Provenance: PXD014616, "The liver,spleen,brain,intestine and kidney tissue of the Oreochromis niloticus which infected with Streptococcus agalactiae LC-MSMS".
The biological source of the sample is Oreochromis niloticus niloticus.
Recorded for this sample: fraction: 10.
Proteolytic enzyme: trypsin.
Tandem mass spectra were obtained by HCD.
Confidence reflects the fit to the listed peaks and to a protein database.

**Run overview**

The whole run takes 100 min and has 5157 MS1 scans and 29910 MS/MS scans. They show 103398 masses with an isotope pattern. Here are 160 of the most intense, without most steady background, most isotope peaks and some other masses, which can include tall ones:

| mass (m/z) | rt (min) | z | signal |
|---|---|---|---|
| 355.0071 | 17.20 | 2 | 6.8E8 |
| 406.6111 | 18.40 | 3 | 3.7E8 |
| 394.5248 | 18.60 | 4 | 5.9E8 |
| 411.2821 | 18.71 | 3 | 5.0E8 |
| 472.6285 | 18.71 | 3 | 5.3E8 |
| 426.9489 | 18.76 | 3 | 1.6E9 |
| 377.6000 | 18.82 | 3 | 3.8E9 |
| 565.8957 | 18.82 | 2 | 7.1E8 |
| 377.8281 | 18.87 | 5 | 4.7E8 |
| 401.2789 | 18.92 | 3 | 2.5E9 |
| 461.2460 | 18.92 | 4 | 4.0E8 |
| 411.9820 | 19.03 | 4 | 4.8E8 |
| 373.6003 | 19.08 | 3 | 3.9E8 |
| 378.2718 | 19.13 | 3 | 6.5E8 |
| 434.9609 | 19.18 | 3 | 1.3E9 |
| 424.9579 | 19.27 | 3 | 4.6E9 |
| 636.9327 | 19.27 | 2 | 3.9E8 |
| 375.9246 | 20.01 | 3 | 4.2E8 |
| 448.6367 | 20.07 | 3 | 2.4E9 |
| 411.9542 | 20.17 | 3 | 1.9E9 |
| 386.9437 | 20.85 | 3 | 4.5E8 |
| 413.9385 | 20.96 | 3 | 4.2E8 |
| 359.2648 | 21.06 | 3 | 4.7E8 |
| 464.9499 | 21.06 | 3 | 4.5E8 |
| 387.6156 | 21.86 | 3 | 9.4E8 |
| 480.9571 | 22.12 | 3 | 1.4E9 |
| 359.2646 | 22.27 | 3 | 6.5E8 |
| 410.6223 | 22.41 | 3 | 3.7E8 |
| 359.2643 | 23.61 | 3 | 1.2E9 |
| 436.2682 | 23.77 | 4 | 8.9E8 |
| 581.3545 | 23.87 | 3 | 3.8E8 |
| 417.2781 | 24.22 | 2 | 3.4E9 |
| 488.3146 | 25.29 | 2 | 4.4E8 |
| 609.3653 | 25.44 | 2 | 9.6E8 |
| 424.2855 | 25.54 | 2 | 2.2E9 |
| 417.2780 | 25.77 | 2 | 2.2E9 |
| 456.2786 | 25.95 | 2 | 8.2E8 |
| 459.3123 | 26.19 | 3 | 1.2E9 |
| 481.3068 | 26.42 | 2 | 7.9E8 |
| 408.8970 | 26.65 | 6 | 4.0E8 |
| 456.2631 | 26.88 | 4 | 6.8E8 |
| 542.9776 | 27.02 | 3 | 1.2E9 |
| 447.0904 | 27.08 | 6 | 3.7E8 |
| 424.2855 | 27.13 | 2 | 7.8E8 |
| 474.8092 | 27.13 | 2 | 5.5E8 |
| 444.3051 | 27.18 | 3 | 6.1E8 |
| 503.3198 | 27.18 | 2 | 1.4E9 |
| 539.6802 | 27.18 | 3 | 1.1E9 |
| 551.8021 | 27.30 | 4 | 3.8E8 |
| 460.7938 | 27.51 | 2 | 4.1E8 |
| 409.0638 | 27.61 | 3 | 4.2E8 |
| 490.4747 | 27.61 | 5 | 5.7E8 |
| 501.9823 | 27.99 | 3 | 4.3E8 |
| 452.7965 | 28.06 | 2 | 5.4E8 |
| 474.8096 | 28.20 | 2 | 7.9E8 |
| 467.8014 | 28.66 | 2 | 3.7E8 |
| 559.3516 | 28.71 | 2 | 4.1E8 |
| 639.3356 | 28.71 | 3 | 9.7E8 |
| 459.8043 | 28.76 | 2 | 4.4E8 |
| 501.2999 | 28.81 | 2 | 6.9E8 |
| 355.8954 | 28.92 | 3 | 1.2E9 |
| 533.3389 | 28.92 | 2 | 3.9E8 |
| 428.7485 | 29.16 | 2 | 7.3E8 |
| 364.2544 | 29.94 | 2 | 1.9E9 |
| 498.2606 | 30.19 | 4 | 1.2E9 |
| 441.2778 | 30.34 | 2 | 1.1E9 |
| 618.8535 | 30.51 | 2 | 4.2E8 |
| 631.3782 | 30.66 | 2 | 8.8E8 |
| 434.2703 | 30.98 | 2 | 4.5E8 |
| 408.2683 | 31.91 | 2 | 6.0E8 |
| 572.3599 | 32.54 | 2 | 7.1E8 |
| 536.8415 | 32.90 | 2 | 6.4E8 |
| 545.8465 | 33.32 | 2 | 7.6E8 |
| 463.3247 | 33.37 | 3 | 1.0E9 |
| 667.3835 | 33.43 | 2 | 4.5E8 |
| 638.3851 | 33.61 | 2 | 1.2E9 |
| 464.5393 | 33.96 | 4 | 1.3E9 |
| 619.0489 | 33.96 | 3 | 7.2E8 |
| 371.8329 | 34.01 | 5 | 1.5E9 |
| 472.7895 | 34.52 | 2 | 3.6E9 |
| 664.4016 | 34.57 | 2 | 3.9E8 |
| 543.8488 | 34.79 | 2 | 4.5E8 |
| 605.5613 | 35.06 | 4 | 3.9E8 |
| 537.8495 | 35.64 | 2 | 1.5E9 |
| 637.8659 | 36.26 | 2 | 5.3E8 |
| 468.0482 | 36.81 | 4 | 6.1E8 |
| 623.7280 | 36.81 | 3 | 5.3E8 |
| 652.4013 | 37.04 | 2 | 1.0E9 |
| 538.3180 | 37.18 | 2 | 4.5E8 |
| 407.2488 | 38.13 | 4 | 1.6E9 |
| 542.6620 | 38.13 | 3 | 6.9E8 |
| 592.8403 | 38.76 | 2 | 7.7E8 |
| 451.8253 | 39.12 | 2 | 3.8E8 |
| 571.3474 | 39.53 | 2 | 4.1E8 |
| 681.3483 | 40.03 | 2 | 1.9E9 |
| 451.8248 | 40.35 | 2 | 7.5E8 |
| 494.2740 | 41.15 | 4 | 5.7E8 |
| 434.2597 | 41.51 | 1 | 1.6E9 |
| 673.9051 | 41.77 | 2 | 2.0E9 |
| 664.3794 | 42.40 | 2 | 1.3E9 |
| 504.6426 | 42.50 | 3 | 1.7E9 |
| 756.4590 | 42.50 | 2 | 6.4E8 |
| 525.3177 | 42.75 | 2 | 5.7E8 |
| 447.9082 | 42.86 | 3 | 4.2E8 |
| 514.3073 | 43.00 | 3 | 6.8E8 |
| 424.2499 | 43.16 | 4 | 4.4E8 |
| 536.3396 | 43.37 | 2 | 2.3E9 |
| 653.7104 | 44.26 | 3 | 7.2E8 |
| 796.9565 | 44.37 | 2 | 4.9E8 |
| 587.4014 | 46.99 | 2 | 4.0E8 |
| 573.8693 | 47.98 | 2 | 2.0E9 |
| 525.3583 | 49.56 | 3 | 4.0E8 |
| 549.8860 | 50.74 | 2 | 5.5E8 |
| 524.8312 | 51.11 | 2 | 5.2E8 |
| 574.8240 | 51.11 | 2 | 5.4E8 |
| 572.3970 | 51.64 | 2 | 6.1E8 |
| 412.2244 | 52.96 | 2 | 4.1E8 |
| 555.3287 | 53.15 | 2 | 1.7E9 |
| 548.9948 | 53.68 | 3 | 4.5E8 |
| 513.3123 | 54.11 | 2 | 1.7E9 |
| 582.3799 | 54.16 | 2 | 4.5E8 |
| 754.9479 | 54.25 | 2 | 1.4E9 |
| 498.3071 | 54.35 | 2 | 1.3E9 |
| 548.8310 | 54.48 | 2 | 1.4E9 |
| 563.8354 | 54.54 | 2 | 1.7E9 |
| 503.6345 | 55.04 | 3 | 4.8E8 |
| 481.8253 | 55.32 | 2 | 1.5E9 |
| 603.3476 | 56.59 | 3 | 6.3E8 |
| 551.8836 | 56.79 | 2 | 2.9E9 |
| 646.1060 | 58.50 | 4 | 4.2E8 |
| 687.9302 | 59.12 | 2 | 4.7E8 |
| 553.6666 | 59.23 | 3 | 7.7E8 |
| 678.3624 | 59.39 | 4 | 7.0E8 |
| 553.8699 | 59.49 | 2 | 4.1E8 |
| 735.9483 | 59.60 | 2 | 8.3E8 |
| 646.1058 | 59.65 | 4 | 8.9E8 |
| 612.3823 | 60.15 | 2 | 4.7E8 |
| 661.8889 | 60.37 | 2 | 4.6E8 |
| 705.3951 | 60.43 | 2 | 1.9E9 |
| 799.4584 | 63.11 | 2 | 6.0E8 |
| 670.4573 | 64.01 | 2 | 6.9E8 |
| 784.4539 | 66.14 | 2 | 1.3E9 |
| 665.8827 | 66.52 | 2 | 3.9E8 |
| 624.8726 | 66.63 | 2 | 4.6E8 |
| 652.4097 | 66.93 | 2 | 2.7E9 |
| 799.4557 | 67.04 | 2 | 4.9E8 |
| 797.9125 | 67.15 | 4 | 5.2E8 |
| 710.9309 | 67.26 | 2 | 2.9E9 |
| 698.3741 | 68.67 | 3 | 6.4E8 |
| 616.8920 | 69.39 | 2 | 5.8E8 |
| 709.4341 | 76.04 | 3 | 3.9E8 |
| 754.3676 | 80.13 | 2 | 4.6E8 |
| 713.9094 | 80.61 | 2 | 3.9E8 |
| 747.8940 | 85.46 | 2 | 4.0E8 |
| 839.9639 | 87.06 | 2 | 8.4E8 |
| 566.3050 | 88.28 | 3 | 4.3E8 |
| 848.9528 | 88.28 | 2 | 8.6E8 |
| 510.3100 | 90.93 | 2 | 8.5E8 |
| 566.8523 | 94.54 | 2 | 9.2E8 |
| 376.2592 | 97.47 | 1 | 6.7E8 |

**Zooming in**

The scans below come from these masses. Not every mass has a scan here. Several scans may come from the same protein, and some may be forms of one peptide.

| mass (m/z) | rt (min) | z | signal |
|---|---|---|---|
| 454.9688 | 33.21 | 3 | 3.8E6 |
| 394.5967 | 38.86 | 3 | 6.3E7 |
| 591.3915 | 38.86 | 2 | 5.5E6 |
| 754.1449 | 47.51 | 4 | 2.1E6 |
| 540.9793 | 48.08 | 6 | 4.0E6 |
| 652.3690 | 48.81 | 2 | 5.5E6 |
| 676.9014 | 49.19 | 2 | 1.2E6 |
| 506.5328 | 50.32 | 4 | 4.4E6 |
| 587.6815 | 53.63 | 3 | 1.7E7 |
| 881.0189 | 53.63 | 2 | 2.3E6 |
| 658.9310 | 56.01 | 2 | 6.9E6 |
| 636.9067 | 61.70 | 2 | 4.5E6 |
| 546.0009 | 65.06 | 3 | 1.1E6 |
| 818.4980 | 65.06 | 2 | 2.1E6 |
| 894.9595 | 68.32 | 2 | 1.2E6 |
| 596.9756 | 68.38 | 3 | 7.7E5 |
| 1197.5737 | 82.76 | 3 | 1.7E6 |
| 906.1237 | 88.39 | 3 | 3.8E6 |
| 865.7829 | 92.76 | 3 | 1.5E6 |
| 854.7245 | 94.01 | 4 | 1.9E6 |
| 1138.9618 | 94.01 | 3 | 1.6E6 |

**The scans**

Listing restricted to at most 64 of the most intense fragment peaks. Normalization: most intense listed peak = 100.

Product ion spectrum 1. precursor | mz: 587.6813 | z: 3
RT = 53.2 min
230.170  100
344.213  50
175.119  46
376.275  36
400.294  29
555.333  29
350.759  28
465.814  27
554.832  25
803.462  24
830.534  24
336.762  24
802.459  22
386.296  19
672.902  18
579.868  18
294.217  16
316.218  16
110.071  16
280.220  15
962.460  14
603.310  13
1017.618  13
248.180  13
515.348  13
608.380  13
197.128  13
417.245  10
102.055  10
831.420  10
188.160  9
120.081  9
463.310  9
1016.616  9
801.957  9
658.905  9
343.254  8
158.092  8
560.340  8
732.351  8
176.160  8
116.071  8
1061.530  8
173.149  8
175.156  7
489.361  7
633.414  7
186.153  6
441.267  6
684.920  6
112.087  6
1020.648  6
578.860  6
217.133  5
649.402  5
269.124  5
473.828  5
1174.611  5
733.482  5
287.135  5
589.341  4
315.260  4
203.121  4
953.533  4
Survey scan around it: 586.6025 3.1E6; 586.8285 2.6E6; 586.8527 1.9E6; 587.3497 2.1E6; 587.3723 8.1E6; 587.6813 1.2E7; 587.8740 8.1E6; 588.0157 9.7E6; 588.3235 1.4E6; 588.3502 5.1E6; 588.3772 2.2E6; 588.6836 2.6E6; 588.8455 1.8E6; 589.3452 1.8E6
Fragment assignments: 230.170 (tag ion) | 175.119 (y1+) | 400.294 (b3++) | 350.759 (b2++) | 465.814 (b4++) | 672.902 (b8++) | 579.868 (b6++) | 294.217 (b1++) | 962.460 (y8+) | 603.310 (y5+) | 515.348 (b5++) | 608.380 (b7++) | 417.245 (y3+) | 102.055 (E immonium) | 831.420 (y7+) | 158.092 (y1-NH3+) | 732.351 (y6+) | 1061.530 (y9+) | 112.087 (R-NH3 immonium) | 1174.611 (y10+) | 287.135 (y2-NH3+)
Proposed peptides:
1. [+229.1629]-K[+229.1629]LVMVEGELER, firm
From: Uncharacterized protein (LOC100708478, A0A669C855)

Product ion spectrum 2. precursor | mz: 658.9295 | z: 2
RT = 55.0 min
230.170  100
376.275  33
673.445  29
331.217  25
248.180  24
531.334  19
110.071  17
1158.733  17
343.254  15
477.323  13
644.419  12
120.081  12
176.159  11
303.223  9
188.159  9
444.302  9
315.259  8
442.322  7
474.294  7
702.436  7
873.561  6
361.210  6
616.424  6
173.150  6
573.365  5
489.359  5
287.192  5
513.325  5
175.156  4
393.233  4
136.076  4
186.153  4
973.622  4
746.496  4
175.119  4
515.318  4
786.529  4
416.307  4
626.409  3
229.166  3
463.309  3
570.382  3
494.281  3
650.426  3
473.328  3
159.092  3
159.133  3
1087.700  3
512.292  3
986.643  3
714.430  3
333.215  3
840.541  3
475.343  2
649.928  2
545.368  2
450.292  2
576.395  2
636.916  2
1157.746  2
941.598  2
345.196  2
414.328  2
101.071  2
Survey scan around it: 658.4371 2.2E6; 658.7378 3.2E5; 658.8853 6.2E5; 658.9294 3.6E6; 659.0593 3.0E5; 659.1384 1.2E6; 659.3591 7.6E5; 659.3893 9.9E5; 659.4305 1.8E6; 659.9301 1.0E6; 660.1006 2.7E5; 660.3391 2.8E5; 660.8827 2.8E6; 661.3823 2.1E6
Fragment assignments: 230.170 (tag ion) | 376.275 (y1+) | 673.445 (y4+) | 331.217 (b1+) | 531.334 (b3+) | 477.323 (y2+) | 644.419 (b4+) | 303.223 (a1+) | 444.302 (b2+) | 873.561 (y6+) | 616.424 (a4+) | 513.325 (b3-H2O+) | 786.529 (y5+) | 416.307 (a2+) | 626.409 (b4-H2O+) | 650.426 (p-H2O++ isotope) | 986.643 (y7+) | 840.541 (b6+) | 649.928 (p-H2O++) | 576.395 (y3+)
Proposed peptides:
1. [+229.1629]-TISLPVTK[+229.1629], firm
From: Regucalcin (RGN, A0A669EV85)

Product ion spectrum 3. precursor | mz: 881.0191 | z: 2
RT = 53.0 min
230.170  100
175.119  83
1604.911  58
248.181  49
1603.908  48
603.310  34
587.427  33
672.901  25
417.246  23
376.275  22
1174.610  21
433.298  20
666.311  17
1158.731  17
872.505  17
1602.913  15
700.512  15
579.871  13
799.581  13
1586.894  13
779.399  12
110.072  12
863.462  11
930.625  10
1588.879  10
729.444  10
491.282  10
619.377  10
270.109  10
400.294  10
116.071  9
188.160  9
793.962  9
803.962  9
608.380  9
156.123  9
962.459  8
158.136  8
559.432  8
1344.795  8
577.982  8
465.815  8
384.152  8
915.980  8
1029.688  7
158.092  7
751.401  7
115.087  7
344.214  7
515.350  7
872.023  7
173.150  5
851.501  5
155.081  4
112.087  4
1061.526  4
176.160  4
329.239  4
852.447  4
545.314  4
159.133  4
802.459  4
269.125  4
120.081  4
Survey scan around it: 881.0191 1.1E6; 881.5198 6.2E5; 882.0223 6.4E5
The same neutral mass as scan 1, at another charge and at about the same time. The peaks in common include scan 1's b7++, b8++, y1+, y3+, y5+, y8+, y9+ and y10+.
Fragment assignments: 230.170 (tag ion) | 175.119 (y1+) | 603.310 (y5+) | 587.427 (b1+) | 672.901 (b8++) | 417.246 (y3+) | 1174.610 (y10+) | 1158.731 (b6+) | 872.505 (p-NH3++) | 700.512 (b2+) | 579.871 (b6++) | 799.581 (b3+) | 930.625 (b4+) | 729.444 (b9++) | 793.962 (b10++) | 608.380 (b7++) | 962.459 (y8+) | 559.432 (a1+) | 1344.795 (b8+) | 1029.688 (b5+) | 158.092 (y1-NH3+) | 515.350 (b5++) | 872.023 (p-H2O++) | 112.087 (R-NH3 immonium) | 1061.526 (y9+)
Proposed peptides:
1. [+229.1629]-K[+229.1629]LVMVEGELER, firm
From: Uncharacterized protein (LOC100708478, A0A669C855)

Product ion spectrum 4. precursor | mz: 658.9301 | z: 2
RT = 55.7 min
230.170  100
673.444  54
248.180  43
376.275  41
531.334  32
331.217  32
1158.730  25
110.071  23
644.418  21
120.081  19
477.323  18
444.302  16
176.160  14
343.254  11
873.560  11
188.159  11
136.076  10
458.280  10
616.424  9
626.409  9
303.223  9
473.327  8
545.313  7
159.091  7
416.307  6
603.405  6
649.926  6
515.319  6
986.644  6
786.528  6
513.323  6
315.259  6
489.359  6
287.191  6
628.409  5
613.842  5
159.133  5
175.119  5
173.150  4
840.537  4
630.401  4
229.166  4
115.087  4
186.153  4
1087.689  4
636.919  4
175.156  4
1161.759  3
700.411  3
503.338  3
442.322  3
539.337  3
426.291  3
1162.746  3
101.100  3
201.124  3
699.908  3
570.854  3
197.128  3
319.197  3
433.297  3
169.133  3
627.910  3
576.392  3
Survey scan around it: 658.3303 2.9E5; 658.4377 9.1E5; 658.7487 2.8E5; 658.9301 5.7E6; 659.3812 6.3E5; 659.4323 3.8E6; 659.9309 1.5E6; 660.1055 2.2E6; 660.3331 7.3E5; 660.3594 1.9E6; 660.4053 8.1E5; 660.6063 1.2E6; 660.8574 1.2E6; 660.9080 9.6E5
The same precursor as scan 2. Shared peaks include scan 2's b6+, y1+, y2+, y3+, y4+, y5+, y6+ and y7+.
Fragment assignments: 230.170 (tag ion) | 673.444 (y4+) | 376.275 (y1+) | 531.334 (b3+) | 331.217 (b1+) | 644.418 (b4+) | 477.323 (y2+) | 444.302 (b2+) | 873.560 (y6+) | 616.424 (a4+) | 626.409 (b4-H2O+) | 303.223 (a1+) | 416.307 (a2+) | 649.926 (p-H2O++) | 986.644 (y7+) | 786.528 (y5+) | 513.323 (b3-H2O+) | 840.537 (b6+) | 503.338 (a3+) | 426.291 (b2-H2O+) | 201.124 (internal IS) | 197.128 (internal PV) | 169.133 (internal PV-CO) | 576.392 (y3+)
Proposed peptides:
1. [+229.1629]-TISLPVTK[+229.1629], firm
From: Regucalcin (RGN, A0A669EV85)

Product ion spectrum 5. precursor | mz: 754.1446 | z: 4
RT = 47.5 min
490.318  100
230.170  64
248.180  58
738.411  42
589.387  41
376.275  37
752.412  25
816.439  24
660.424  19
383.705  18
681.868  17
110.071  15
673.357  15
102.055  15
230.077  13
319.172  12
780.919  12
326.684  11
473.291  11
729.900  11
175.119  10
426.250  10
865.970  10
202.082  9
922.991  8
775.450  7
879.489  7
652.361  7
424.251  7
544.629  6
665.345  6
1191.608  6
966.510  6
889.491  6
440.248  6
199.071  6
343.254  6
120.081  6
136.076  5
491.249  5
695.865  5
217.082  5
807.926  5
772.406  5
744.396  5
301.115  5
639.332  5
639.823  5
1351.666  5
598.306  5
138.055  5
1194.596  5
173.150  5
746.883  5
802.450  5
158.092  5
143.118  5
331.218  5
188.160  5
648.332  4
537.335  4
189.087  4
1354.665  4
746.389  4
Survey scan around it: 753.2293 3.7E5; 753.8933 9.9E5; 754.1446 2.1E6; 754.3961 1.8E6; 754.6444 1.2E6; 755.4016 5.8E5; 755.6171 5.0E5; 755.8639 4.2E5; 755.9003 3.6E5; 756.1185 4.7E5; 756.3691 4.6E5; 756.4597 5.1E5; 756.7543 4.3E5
Fragment assignments: 490.318 (y2+) | 230.170 (tag ion) | 589.387 (y3+) | 376.275 (y1+) | 660.424 (y4+) | 383.705 (b5++) | 110.071 (H immonium) | 102.055 (E immonium) | 326.684 (b4++) | 473.291 (y2-NH3+) | 775.450 (y5+) | 879.489 (b6+) | 652.361 (b4+) | 424.251 (b2+) | 889.491 (y6+) | 440.248 (b6++) | 301.115 (internal NDA) | 1194.596 (b9+) | 648.332 (y22++++) | 537.335 (b3+)
Proposed peptides:
1. [+229.1629]-GHLDNISNNM[+15.9949]LIGAVNSENDAVNK[+229.1629], firm
From: Aconitate hydratase, mitochondrial (ACO2, A0A669B5M5)

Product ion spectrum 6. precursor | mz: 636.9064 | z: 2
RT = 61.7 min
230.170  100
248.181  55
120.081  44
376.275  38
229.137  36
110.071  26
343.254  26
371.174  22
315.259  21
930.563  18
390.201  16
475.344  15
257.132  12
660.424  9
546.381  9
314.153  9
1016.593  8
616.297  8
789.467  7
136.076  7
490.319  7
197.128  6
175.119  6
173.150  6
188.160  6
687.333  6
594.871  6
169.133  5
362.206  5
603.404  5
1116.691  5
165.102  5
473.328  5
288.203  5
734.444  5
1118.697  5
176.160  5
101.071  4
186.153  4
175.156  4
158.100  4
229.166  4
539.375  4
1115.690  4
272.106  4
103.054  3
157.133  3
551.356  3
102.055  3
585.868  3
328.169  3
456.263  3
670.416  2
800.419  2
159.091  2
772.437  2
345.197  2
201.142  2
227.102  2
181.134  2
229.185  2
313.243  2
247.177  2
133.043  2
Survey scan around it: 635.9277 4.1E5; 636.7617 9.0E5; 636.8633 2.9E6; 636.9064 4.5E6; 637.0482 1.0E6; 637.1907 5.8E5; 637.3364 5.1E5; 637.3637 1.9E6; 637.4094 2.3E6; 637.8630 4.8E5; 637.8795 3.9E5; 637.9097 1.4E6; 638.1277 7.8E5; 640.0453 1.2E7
Fragment assignments: 230.170 (tag ion) | 376.275 (y1+) | 343.254 (b1+) | 315.259 (a1+) | 930.563 (y6+) | 490.319 (y2+) | 603.404 (y3+) | 734.444 (y4+) | 539.375 (b3+) | 670.416 (b4+)
Proposed peptides:
1. [+229.1629]-LPVMLNK[+229.1629], firm
From: AP-2 complex subunit alpha (AP2A2, A0A669F5E3)

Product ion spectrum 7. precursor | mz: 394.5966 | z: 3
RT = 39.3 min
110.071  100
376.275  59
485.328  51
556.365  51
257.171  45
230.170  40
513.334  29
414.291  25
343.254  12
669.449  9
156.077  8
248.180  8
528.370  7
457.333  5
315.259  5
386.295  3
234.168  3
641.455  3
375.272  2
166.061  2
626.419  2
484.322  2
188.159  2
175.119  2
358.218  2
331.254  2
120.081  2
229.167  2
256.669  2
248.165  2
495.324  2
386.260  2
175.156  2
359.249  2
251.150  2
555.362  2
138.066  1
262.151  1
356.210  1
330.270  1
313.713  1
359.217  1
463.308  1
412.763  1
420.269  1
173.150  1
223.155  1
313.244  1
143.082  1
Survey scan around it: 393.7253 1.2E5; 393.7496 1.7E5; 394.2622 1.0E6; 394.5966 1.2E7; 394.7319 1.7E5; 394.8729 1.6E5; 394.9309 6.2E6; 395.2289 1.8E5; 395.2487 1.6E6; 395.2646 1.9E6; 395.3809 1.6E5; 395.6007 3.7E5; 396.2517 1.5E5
Fragment assignments: 110.071 (H immonium) | 376.275 (y1+) | 485.328 (b3+) | 556.365 (b4+) | 257.171 (y2++) | 230.170 (tag ion) | 513.334 (y2+) | 414.291 (b2+) | 343.254 (b1+) | 669.449 (b5+) | 528.370 (a4+) | 457.333 (a3+) | 315.259 (a1+) | 386.295 (a2+) | 641.455 (a5+) | 626.419 (y3+) | 495.324 (y2-H2O+) | 359.249 (y1-NH3+) | 251.150 (internal LH) | 313.713 (y3++) | 420.269 (y6++) | 223.155 (internal LH-CO) | 143.082 (internal AA)
Proposed peptides:
1. [+229.1629]-LAAALHK[+229.1629], firm
From: Uncharacterized protein (LOC100708478, A0A669C855)

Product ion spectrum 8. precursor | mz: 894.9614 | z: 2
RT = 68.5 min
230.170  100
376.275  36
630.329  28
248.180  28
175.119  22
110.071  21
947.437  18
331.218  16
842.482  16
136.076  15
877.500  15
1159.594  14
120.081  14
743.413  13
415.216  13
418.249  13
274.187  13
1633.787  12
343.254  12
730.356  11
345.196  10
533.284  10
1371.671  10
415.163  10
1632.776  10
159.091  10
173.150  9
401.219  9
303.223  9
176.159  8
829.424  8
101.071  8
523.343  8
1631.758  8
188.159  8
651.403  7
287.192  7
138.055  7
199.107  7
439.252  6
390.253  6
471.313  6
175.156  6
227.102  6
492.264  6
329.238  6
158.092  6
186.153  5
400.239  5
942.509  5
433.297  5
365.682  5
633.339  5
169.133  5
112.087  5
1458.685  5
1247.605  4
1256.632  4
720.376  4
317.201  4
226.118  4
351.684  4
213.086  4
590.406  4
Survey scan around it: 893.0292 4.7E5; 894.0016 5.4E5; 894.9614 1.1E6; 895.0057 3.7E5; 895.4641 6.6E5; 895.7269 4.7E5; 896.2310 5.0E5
Fragment assignments: 230.170 (tag ion) | 630.329 (b4+) | 175.119 (y1+) | 947.437 (y8+) | 331.218 (b1+) | 842.482 (b6+) | 1159.594 (y10+) | 743.413 (b5+) | 418.249 (b2+) | 533.284 (y4+) | 1371.671 (y12+) | 415.163 (internal PMGE) | 159.091 (W immonium) | 303.223 (a1+) | 390.253 (a2+) | 158.092 (y1-NH3+) | 400.239 (b2-H2O+) | 112.087 (R-NH3 immonium) | 1256.632 (b10+)
Proposed peptides:
1. [+229.1629]-TSPDLVPMGEWTAR, good
From: AP-2 complex subunit alpha (AP2A2, A0A669F5E3)

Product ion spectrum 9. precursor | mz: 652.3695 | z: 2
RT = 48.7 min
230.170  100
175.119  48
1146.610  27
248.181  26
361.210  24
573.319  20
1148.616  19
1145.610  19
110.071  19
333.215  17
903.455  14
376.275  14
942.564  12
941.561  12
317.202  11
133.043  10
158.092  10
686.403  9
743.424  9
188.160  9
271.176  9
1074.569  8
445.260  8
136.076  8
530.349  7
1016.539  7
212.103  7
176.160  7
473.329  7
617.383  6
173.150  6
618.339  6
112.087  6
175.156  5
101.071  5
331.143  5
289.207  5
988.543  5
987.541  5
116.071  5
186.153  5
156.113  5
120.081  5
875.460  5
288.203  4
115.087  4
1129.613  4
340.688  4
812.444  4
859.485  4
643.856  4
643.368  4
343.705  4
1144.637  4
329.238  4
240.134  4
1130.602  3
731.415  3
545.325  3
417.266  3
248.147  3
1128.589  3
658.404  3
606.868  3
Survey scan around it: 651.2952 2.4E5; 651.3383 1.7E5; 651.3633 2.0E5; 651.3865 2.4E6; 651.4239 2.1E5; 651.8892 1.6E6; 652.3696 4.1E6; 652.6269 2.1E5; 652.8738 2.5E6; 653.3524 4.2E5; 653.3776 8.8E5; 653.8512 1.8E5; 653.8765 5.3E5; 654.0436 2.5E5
Fragment assignments: 230.170 (tag ion) | 175.119 (y1+) | 573.319 (b3+) | 903.455 (b6+) | 317.202 (b1+) | 133.043 (C(cam) immonium) | 158.092 (y1-NH3+) | 686.403 (b4+) | 743.424 (b5+) | 271.176 (y2-NH3+) | 445.260 (b2+) | 1016.539 (b7+) | 618.339 (y5+) | 112.087 (R-NH3 immonium) | 101.071 (Q immonium) | 331.143 (internal IGC[+57.0215]) | 289.207 (a1+) | 988.543 (a7+) | 987.541 (y8+) | 875.460 (a6+) | 288.203 (y2+) | 1129.613 (b8+) | 859.485 (y7+) | 643.856 (p-NH3++) | 643.368 (p-H2O++) | 545.325 (a3+) | 417.266 (a2+) | 658.404 (a4+)
Proposed peptides:
1. [+229.1629]-SQQIGC[+57.0215]LLR, firm
From: a variant or close relative of AP-2 complex subunit alpha (AP2A2, A0A669F5E3)

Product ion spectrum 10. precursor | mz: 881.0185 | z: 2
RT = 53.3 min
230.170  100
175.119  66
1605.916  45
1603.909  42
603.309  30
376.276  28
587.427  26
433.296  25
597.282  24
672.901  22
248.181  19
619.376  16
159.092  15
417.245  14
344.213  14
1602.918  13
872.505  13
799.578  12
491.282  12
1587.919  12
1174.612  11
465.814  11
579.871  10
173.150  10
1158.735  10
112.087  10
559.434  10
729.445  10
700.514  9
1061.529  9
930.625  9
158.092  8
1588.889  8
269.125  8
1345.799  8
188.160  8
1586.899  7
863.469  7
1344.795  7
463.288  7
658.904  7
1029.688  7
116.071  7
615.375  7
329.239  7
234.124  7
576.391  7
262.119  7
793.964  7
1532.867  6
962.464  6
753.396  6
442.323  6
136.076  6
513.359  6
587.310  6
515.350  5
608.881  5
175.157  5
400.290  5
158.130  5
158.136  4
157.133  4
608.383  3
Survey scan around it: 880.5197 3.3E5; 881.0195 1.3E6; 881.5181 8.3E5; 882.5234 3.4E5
The same neutral mass as scan 1, in a different charge state and at about the same time. The peaks in common include that scan's b7++, b8++, y1+, y3+, y5+, y8+, y9+ and y10+.
Fragment assignments: 230.170 (tag ion) | 175.119 (y1+) | 603.309 (y5+) | 587.427 (b1+) | 672.901 (b8++) | 417.245 (y3+) | 872.505 (p-NH3++) | 799.578 (b3+) | 1174.612 (y10+) | 579.871 (b6++) | 1158.735 (b6+) | 112.087 (R-NH3 immonium) | 559.434 (a1+) | 729.445 (b9++) | 700.514 (b2+) | 1061.529 (y9+) | 930.625 (b4+) | 158.092 (y1-NH3+) | 1345.799 (b8+ isotope) | 1344.795 (b8+) | 1029.688 (b5+) | 793.964 (b10++) | 962.464 (y8+) | 515.350 (b5++) | 608.383 (b7++)
Proposed peptides:
1. [+229.1629]-K[+229.1629]LVMVEGELER, firm
From: Uncharacterized protein (LOC100708478, A0A669C855)

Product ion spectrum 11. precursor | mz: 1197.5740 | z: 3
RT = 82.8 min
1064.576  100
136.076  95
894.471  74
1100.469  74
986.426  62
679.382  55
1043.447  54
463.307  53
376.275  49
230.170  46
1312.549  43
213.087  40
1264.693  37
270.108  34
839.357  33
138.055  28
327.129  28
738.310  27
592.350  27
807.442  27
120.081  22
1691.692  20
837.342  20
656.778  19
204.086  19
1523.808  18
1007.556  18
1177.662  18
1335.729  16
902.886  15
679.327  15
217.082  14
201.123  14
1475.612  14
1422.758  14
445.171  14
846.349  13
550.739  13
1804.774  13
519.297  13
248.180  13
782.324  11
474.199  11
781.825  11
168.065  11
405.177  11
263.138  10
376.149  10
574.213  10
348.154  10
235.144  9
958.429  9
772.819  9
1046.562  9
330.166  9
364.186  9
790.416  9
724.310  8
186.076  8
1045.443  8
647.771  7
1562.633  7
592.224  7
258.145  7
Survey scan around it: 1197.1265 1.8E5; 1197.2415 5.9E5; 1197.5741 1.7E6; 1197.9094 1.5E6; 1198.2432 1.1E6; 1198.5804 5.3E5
Fragment assignments: 1064.576 (y8+) | 136.076 (Y immonium) | 894.471 (y6+) | 1100.469 (b8+) | 986.426 (b6+) | 679.382 (y4+) | 1043.447 (b7+) | 463.307 (y2+) | 376.275 (y1+) | 230.170 (tag ion) | 1312.549 (b10+) | 213.087 (internal PD) | 1264.693 (y10+) | 270.108 (internal GPD) | 839.357 (b5+) | 327.129 (internal GGPD) | 592.350 (y3+) | 807.442 (y5+) | 120.081 (F immonium) | 1691.692 (b13+) | 1523.808 (y13+) | 1007.556 (y7+) | 1177.662 (y9+) | 1335.729 (y11+) | 679.327 (b4+) | 217.082 (internal SE) | 201.123 (internal VT) | 1475.612 (b11+) | 1422.758 (y12+) | 1804.774 (b14+) | 519.297 (b3+) | 263.138 (internal YV) | 376.149 (internal PDY) | 235.144 (internal YV-CO) | 958.429 (a6+) | 1046.562 (y8-H2O+) | 330.166 (internal SEL) | 364.186 (internal YVT) | 790.416 (y5-NH3+) | 1562.633 (b12+) | 592.224 (internal PDYSE) | 258.145 (internal SLG)
Proposed peptides:
1. [+229.1629]-TTSC[+57.0215]C[+57.0215]FGGPDYSELYVTSASLGLSQSESK[+229.1629] via the M+1 peak, firm
From: Regucalcin (RGN, A0A669EV85)

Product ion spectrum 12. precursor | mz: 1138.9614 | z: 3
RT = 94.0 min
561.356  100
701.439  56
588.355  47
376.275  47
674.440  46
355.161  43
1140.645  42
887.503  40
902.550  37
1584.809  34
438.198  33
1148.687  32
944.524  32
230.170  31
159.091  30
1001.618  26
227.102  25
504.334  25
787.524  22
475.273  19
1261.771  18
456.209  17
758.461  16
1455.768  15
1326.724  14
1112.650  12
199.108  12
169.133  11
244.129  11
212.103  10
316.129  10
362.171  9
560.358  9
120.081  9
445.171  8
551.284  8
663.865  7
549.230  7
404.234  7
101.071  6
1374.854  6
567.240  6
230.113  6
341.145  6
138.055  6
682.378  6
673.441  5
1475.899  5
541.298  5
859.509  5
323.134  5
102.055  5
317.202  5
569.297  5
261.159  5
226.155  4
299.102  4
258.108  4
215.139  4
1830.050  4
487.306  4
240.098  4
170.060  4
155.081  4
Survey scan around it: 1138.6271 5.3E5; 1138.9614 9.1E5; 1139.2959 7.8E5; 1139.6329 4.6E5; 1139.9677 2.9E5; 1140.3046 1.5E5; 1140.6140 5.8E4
Fragment assignments: 561.356 (y3+) | 701.439 (b5+) | 588.355 (b4+) | 376.275 (y1+) | 674.440 (y4+) | 355.161 (internal PEQ) | 1140.645 (b10+) | 887.503 (b7+) | 902.550 (y6+) | 1584.809 (b13+) | 1148.687 (y8+) | 944.524 (b8+) | 230.170 (tag ion) | 159.091 (W immonium) | 1001.618 (y7+) | 227.102 (internal EP) | 504.334 (y2+) | 787.524 (y5+) | 475.273 (b3+) | 1261.771 (y9+) | 456.209 (internal PEQT) | 758.461 (b6+) | 1455.768 (b12+) | 1326.724 (b11+) | 1112.650 (a10+) | 199.108 (internal EP-CO) | 212.103 (internal QT-H2O) | 316.129 (internal WE) | 362.171 (internal FVD) | 560.358 (a4+) | 120.081 (F immonium) | 445.171 (internal WEE) | 404.234 (b2+) | 101.071 (Q immonium) | 1374.854 (y10+) | 230.113 (internal QT) | 341.145 (internal GEGP) | 682.378 (internal PEQTLL) | 673.441 (a5+) | 1475.899 (y11+) | 859.509 (a7+) | 102.055 (E immonium) | 317.202 (b1+) | 569.297 (internal PEQTL) | 261.159 (internal LF) | 258.108 (internal EQ) | 215.139 (internal TL) | 1830.050 (y14+) | 487.306 (y2-NH3+) | 240.098 (internal EQ-H2O) | 155.081 (internal GP)
Proposed peptides:
1. [+229.1629]-SSALIGEGPVWEEPEQTLLFVDIIGQK[+229.1629] via the M+1 peak, firm
From: Regucalcin (RGN, A0A669EV85)

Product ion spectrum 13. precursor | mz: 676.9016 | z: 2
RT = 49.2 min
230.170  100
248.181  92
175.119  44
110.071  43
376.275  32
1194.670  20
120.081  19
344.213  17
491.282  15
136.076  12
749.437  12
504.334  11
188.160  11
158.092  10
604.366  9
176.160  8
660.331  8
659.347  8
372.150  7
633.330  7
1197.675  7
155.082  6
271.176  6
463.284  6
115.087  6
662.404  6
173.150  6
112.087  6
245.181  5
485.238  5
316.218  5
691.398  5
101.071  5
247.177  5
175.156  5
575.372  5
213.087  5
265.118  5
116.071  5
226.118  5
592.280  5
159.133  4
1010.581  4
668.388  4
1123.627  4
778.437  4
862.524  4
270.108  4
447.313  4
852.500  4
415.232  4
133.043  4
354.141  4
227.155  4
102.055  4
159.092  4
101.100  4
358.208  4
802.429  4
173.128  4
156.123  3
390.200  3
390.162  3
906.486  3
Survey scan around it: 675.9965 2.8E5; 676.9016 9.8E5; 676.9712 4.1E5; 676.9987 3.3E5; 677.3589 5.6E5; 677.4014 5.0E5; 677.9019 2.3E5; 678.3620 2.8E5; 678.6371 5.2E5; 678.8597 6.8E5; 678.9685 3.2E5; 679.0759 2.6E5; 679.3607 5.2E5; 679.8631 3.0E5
Fragment assignments: 230.170 (tag ion) | 376.275 (y1+) | 120.081 (F immonium) | 344.213 (b1+) | 491.282 (b2+) | 749.437 (y6+) | 504.334 (y3+) | 604.366 (b3+) | 463.284 (a2+) | 662.404 (y5+) | 316.218 (a1+) | 691.398 (b4+) | 575.372 (y4+) | 668.388 (p-NH3++) | 778.437 (b5+) | 862.524 (y7+) | 447.313 (y2+) | 906.486 (b7+)
Proposed peptides:
1. [+229.1629]-NFLSSAGAK[+229.1629], firm
From: Aconitate hydratase, mitochondrial (ACO2, A0A669B5M5)

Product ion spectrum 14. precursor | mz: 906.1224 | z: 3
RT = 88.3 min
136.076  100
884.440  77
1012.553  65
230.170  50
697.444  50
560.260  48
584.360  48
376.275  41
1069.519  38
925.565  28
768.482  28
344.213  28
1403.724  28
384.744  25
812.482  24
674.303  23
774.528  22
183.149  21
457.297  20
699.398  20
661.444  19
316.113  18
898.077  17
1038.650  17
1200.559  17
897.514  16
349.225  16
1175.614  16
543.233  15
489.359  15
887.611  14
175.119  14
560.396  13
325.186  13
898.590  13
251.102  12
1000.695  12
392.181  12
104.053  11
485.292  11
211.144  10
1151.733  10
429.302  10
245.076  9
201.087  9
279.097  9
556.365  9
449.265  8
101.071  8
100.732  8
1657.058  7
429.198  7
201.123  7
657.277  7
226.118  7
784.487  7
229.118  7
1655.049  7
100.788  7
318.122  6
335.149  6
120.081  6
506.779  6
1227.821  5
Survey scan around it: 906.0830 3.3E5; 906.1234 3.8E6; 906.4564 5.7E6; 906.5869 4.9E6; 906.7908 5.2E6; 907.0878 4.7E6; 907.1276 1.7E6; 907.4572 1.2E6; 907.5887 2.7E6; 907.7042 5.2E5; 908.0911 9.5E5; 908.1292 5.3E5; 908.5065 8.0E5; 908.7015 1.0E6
Fragment assignments: 136.076 (Y immonium) | 884.440 (y7+) | 1012.553 (b8+) | 230.170 (tag ion) | 697.444 (b5+) | 560.260 (y4+) | 584.360 (b4+) | 1069.519 (y9+) | 768.482 (b6+) | 1403.724 (b11+) | 674.303 (y5+) | 183.149 (internal PI-CO) | 457.297 (a3+) | 316.113 (internal AED) | 1200.559 (y10+) | 1175.614 (b9+) | 543.233 (y4-NH3+) | 175.119 (y1+) | 325.186 (internal PIN) | 251.102 (internal DY-CO) | 392.181 (internal DYL) | 104.053 (M immonium) | 485.292 (b3+) | 211.144 (internal PI) | 245.076 (internal ED) | 201.087 (internal AE) | 279.097 (internal DY) | 556.365 (a4+) | 101.071 (Q immonium) | 429.198 (internal LAED) | 201.123 (internal TV) | 657.277 (y5-NH3+) | 226.118 (internal QP) | 229.118 (internal LD) | 318.122 (y2-NH3+) | 335.149 (y2+)
Proposed peptides:
1. [+229.1629]-GPTVLAEDYLDIMGQPINPQC[+57.0215]R, firm
From: Vacuolar proton pump subunit B (ATP6V1B2, A0A669BYJ0)
Another precursor seems to contribute: [+229.1629]-NLQNLLILTAIK[+229.1629] (2+), giving 376.275 (y1+) | 489.359 (y2+) | 560.396 (y3+) | 661.444 (y4+) | 699.398 (b4+) | 774.528 (y5+) | 812.482 (b5+) | 887.611 (y6+) | 925.565 (b6+) | 1000.695 (y7+) | 1038.650 (b7+) | 1151.733 (b8+) | 1227.821 (y9+)

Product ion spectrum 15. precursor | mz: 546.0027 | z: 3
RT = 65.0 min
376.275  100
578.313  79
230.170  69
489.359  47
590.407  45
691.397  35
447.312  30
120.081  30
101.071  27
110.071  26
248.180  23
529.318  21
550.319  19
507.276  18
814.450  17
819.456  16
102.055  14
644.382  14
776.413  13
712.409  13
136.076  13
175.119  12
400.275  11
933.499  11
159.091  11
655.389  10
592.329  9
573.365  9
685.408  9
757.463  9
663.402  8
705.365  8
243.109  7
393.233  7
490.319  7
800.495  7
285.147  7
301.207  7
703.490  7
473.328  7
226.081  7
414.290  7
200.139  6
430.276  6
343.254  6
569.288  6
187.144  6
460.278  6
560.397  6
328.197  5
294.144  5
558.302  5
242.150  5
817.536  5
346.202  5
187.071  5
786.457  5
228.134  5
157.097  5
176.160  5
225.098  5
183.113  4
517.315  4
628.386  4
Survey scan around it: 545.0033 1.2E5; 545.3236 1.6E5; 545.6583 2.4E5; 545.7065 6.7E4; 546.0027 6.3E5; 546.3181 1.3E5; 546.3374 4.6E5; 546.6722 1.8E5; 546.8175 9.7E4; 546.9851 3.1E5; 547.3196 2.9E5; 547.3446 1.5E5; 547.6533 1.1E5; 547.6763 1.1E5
Fragment assignments: 376.275 (y1+) | 578.313 (b4+) | 230.170 (tag ion) | 489.359 (y2+) | 590.407 (y3+) | 691.397 (b5+) | 101.071 (Q immonium) | 550.319 (a4+) | 507.276 (b3+) | 819.456 (b6+) | 136.076 (Y immonium) | 933.499 (b7+) | 663.402 (a5+) | 243.109 (internal QN) | 393.233 (b1+) | 703.490 (y4+) | 200.139 (internal NL-CO) | 242.150 (internal LQ) | 817.536 (y5+) | 228.134 (internal NL)
Proposed peptides:
1. [+229.1629]-YGGALQNLTLK[+229.1629], good
From: a variant or close relative of AP-2 complex subunit alpha (AP2A2, A0A669F5E3)

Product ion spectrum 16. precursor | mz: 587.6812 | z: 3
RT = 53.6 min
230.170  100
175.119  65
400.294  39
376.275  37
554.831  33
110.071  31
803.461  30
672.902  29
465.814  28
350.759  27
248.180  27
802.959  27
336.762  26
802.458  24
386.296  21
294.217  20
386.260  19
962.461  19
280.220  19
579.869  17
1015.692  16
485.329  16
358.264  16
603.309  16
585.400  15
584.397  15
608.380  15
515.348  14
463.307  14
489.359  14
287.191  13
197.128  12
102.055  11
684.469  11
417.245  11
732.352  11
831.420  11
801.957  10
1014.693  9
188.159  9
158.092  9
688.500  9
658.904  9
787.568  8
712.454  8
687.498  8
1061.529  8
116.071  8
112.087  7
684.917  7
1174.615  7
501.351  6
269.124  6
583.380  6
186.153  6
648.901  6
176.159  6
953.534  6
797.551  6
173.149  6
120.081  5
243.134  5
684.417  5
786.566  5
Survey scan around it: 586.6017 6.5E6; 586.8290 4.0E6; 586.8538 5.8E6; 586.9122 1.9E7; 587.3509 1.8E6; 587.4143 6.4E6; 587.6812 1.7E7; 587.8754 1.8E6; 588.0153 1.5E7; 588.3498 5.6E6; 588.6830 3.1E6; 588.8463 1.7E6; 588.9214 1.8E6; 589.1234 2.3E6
Same precursor as scan 1 and at about the same time. Shared peaks include scan 1's y1+, y3+, y5+, y6+, y7+, y8+, y9+ and y10+.
Fragment assignments: 230.170 (tag ion) | 175.119 (y1+) | 400.294 (b3++) | 672.902 (b8++) | 465.814 (b4++) | 350.759 (b2++) | 294.217 (b1++) | 962.461 (y8+) | 579.869 (b6++) | 603.309 (y5+) | 608.380 (b7++) | 515.348 (b5++) | 102.055 (E immonium) | 417.245 (y3+) | 732.352 (y6+) | 831.420 (y7+) | 158.092 (y1-NH3+) | 1061.529 (y9+) | 112.087 (R-NH3 immonium) | 1174.615 (y10+)
Proposed peptides:
1. [+229.1629]-K[+229.1629]LVMVEGELER, firm
From: Uncharacterized protein (LOC100708478, A0A669C855)

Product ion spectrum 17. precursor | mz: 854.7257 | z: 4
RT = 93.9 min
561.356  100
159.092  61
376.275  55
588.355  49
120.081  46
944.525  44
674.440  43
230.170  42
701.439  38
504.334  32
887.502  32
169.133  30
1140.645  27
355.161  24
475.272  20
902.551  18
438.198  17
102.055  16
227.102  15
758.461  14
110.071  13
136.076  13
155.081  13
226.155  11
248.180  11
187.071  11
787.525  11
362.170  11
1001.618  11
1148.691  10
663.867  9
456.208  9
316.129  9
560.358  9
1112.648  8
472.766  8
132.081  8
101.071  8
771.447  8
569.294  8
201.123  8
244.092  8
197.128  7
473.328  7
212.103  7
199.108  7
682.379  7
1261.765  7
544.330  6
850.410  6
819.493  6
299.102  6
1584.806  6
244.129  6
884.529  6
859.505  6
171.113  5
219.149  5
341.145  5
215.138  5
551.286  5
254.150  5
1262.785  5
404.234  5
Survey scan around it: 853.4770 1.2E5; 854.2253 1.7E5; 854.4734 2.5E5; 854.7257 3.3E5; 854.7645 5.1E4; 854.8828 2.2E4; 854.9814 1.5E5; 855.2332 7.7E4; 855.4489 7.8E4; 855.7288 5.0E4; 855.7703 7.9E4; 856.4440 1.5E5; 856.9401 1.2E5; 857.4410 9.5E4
Fragment assignments: 561.356 (y3+) | 159.092 (W immonium) | 376.275 (y1+) | 588.355 (b4+) | 120.081 (F immonium) | 944.525 (b8+) | 674.440 (y4+) | 230.170 (tag ion) | 701.439 (b5+) | 504.334 (y2+) | 887.502 (b7+) | 169.133 (internal PV-CO) | 1140.645 (b10+) | 355.161 (internal PEQ) | 475.272 (b3+) | 902.551 (y6+) | 102.055 (E immonium) | 227.102 (internal EP) | 758.461 (b6+) | 155.081 (internal GP) | 187.071 (internal GE) | 787.525 (y5+) | 362.170 (internal FVD) | 1001.618 (y7+) | 1148.691 (y8+) | 456.208 (internal PEQT) | 316.129 (internal WE) | 560.358 (a4+) | 1112.648 (a10+) | 101.071 (Q immonium) | 569.294 (internal PEQTL) | 244.092 (internal GEG) | 197.128 (internal PV) | 199.108 (internal EP-CO) | 682.379 (internal PEQTLL) | 1261.765 (y9+) | 544.330 (y3-NH3+) | 1584.806 (b13+) | 859.505 (a7+) | 171.113 (internal IG) | 341.145 (internal GEGP) | 215.138 (internal TL) | 254.150 (internal GPV) | 404.234 (b2+)
Proposed peptides:
1. [+229.1629]-SSALIGEGPVWEEPEQTLLFVDIIGQK[+229.1629] via the M+2 peak, firm
From: Regucalcin (RGN, A0A669EV85)

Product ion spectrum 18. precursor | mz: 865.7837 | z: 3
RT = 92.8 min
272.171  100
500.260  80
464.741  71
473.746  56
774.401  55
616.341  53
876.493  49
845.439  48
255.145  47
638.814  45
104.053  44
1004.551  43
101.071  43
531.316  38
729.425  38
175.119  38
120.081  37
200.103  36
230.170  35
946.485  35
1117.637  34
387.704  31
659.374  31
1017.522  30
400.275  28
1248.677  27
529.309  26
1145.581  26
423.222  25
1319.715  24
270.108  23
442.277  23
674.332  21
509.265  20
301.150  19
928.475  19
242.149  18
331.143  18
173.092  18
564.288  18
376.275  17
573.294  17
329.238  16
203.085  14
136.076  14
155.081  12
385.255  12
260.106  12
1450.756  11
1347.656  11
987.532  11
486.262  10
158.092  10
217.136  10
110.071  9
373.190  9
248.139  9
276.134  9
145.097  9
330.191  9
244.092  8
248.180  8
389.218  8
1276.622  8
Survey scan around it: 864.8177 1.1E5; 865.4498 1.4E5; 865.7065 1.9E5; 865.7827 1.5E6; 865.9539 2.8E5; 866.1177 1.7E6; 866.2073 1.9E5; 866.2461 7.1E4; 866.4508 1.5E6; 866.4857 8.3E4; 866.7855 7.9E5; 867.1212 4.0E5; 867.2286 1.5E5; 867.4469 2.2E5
Fragment assignments: 272.171 (y2+) | 774.401 (b5+) | 616.341 (y6+) | 876.493 (y8+) | 845.439 (b6+) | 255.145 (y2-NH3+) | 104.053 (M immonium) | 1004.551 (y9+) | 101.071 (Q immonium) | 531.316 (b3+) | 729.425 (y7+) | 175.119 (y1+) | 120.081 (F immonium) | 200.103 (internal AQ) | 230.170 (tag ion) | 946.485 (b7+) | 1117.637 (y10+) | 659.374 (b4+) | 1017.522 (b8+) | 400.275 (b2+) | 1248.677 (y11+) | 529.309 (y5+) | 1145.581 (b9+) | 1319.715 (y12+) | 442.277 (y4+) | 301.150 (internal TAQ) | 928.475 (b7-H2O+) | 242.149 (internal LQ) | 331.143 (internal AMQ) | 173.092 (internal AT) | 329.238 (b1+) | 203.085 (internal AM) | 155.081 (internal AT-H2O) | 385.255 (y3+) | 260.106 (internal MQ) | 1450.756 (y13+) | 1347.656 (b11+) | 987.532 (y9-NH3+) | 158.092 (y1-NH3+) | 373.190 (internal MLQ) | 248.139 (internal QF-CO) | 276.134 (internal QF) | 145.097 (internal AT-CO) | 244.092 (internal QD) | 389.218 (internal LQF) | 1276.622 (b10+)
Proposed peptides:
1. [+229.1629]-VAMQDATAQMAMLQFISSGLPR, firm
From: Aconitate hydratase, mitochondrial (ACO2, A0A669B5M5)

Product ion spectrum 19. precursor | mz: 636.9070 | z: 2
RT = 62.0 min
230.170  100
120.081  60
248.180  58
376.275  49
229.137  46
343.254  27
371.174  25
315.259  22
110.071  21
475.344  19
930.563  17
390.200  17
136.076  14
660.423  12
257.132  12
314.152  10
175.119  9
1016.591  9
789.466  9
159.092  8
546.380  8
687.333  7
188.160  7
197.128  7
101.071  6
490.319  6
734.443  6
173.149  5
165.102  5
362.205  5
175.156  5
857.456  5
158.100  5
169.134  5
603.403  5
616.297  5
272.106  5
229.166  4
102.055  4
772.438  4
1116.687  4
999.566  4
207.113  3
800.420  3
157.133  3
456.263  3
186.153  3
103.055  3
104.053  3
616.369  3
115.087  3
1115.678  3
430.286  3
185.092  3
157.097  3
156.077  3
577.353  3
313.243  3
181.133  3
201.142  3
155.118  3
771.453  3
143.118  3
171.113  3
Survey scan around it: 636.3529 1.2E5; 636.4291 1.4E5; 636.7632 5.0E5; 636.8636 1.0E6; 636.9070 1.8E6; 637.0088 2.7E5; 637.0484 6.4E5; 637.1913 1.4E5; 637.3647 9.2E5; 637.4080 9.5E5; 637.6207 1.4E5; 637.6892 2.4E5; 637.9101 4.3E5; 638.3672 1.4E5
The same precursor as scan 6 and at about the same time. Recurring here: that scan's b1+, y1+, y2+, y3+, y4+ and y6+.
Fragment assignments: 230.170 (tag ion) | 376.275 (y1+) | 343.254 (b1+) | 315.259 (a1+) | 930.563 (y6+) | 490.319 (y2+) | 734.443 (y4+) | 603.403 (y3+) | 104.053 (M immonium)
Proposed peptides:
1. [+229.1629]-LPVMLNK[+229.1629], firm
From: AP-2 complex subunit alpha (AP2A2, A0A669F5E3)

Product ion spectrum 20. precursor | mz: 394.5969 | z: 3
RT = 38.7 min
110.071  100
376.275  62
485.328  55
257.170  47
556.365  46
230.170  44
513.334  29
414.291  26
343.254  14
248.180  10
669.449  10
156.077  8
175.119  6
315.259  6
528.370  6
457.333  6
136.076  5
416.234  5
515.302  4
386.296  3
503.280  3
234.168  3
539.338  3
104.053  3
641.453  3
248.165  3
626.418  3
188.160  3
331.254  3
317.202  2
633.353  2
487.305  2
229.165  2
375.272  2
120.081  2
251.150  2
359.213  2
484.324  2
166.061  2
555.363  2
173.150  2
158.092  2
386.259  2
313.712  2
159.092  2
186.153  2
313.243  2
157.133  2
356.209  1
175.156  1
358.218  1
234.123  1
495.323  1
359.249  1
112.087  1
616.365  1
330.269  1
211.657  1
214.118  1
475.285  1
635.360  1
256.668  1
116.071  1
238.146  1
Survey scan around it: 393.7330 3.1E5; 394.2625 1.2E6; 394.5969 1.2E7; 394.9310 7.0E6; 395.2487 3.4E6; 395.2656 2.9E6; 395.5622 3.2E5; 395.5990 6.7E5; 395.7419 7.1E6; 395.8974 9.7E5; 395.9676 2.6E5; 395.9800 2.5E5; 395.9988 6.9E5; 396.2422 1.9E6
Same precursor as scan 7. The peaks in common include scan 7's b3+, b4+, b5+, y1+, y2+, y2++, y3+ and y3++.
Fragment assignments: 110.071 (H immonium) | 376.275 (y1+) | 485.328 (b3+) | 257.170 (y2++) | 556.365 (b4+) | 230.170 (tag ion) | 513.334 (y2+) | 414.291 (b2+) | 343.254 (b1+) | 669.449 (b5+) | 315.259 (a1+) | 528.370 (a4+) | 457.333 (a3+) | 386.296 (a2+) | 641.453 (a5+) | 626.418 (y3+) | 251.150 (internal LH) | 313.712 (y3++) | 495.323 (y2-H2O+) | 359.249 (y1-NH3+) | 214.118 (internal AAA)
Proposed peptides:
1. [+229.1629]-LAAALHK[+229.1629], firm
From: Uncharacterized protein (LOC100708478, A0A669C855)

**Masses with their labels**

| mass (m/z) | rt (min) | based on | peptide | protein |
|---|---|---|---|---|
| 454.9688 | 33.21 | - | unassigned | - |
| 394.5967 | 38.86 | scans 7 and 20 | [+229.1629]-LAAALHK[+229.1629] | Uncharacterized protein (A0A669C855) |
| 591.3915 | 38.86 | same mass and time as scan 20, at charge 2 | [+229.1629]-LAAALHK[+229.1629] | Uncharacterized protein (A0A669C855) |
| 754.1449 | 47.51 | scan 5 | [+229.1629]-GHLDNISNNM[+15.9949]LIGAVNSENDAVNK[+229.1629] | ACO2 |
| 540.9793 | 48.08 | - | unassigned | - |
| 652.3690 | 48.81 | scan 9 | [+229.1629]-SQQIGC[+57.0215]LLR | a variant or close relative of AP2A2 |
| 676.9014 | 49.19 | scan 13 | [+229.1629]-NFLSSAGAK[+229.1629] | ACO2 |
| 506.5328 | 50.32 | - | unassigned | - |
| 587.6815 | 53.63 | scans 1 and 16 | [+229.1629]-K[+229.1629]LVMVEGELER | Uncharacterized protein (A0A669C855) |
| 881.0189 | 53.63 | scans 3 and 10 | [+229.1629]-K[+229.1629]LVMVEGELER | Uncharacterized protein (A0A669C855) |
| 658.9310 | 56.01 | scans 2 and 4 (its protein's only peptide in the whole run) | [+229.1629]-TISLPVTK[+229.1629] | RGN (rests on one peptide) |
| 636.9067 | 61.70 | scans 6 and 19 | [+229.1629]-LPVMLNK[+229.1629] | AP2A2 |
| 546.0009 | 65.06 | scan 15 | [+229.1629]-YGGALQNLTLK[+229.1629] | a variant or close relative of AP2A2 |
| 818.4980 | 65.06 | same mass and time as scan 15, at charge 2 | [+229.1629]-YGGALQNLTLK[+229.1629] | a variant or close relative of AP2A2 |
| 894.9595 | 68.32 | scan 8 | [+229.1629]-TSPDLVPMGEWTAR | AP2A2 |
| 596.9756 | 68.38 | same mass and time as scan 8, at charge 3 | [+229.1629]-TSPDLVPMGEWTAR | AP2A2 |
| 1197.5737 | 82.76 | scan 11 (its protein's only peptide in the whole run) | [+229.1629]-TTSC[+57.0215]C[+57.0215]FGGPDYSELYVTSASLGLSQSESK[+229.1629] via the M+1 peak | RGN (rests on one peptide) |
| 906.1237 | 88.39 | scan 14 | [+229.1629]-GPTVLAEDYLDIMGQPINPQC[+57.0215]R | ATP6V1B2 |
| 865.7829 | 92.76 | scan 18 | [+229.1629]-VAMQDATAQMAMLQFISSGLPR | ACO2 |
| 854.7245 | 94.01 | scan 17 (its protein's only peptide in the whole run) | [+229.1629]-SSALIGEGPVWEEPEQTLLFVDIIGQK[+229.1629] via the M+2 peak | RGN (rests on one peptide) |
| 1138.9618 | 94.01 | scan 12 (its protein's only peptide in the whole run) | [+229.1629]-SSALIGEGPVWEEPEQTLLFVDIIGQK[+229.1629] via the M+1 peak | RGN (rests on one peptide) |

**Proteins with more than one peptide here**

- Scans 1, 3, 7, 10, 16 and 20: 2 peptides of Uncharacterized protein (LOC100708478, A0A669C855). These scans cover residues 71-77 and 133-143 of its 242 residues.
- Scans 2, 4, 11, 12 and 17: 3 peptides of Regucalcin (RGN, A0A669EV85). These scans cover residues 12-38 and 235-271 of its 297 residues.
- Scans 5, 13 and 18: 3 peptides of Aconitate hydratase, mitochondrial (ACO2, A0A669B5M5). These scans cover residues 149-170, 205-213 and 661-684 of its 833 residues.
- Scans 6, 8, 9, 15 and 19: 4 peptides of AP-2 complex subunit alpha (AP2A2, A0A669F5E3) or of its close relatives.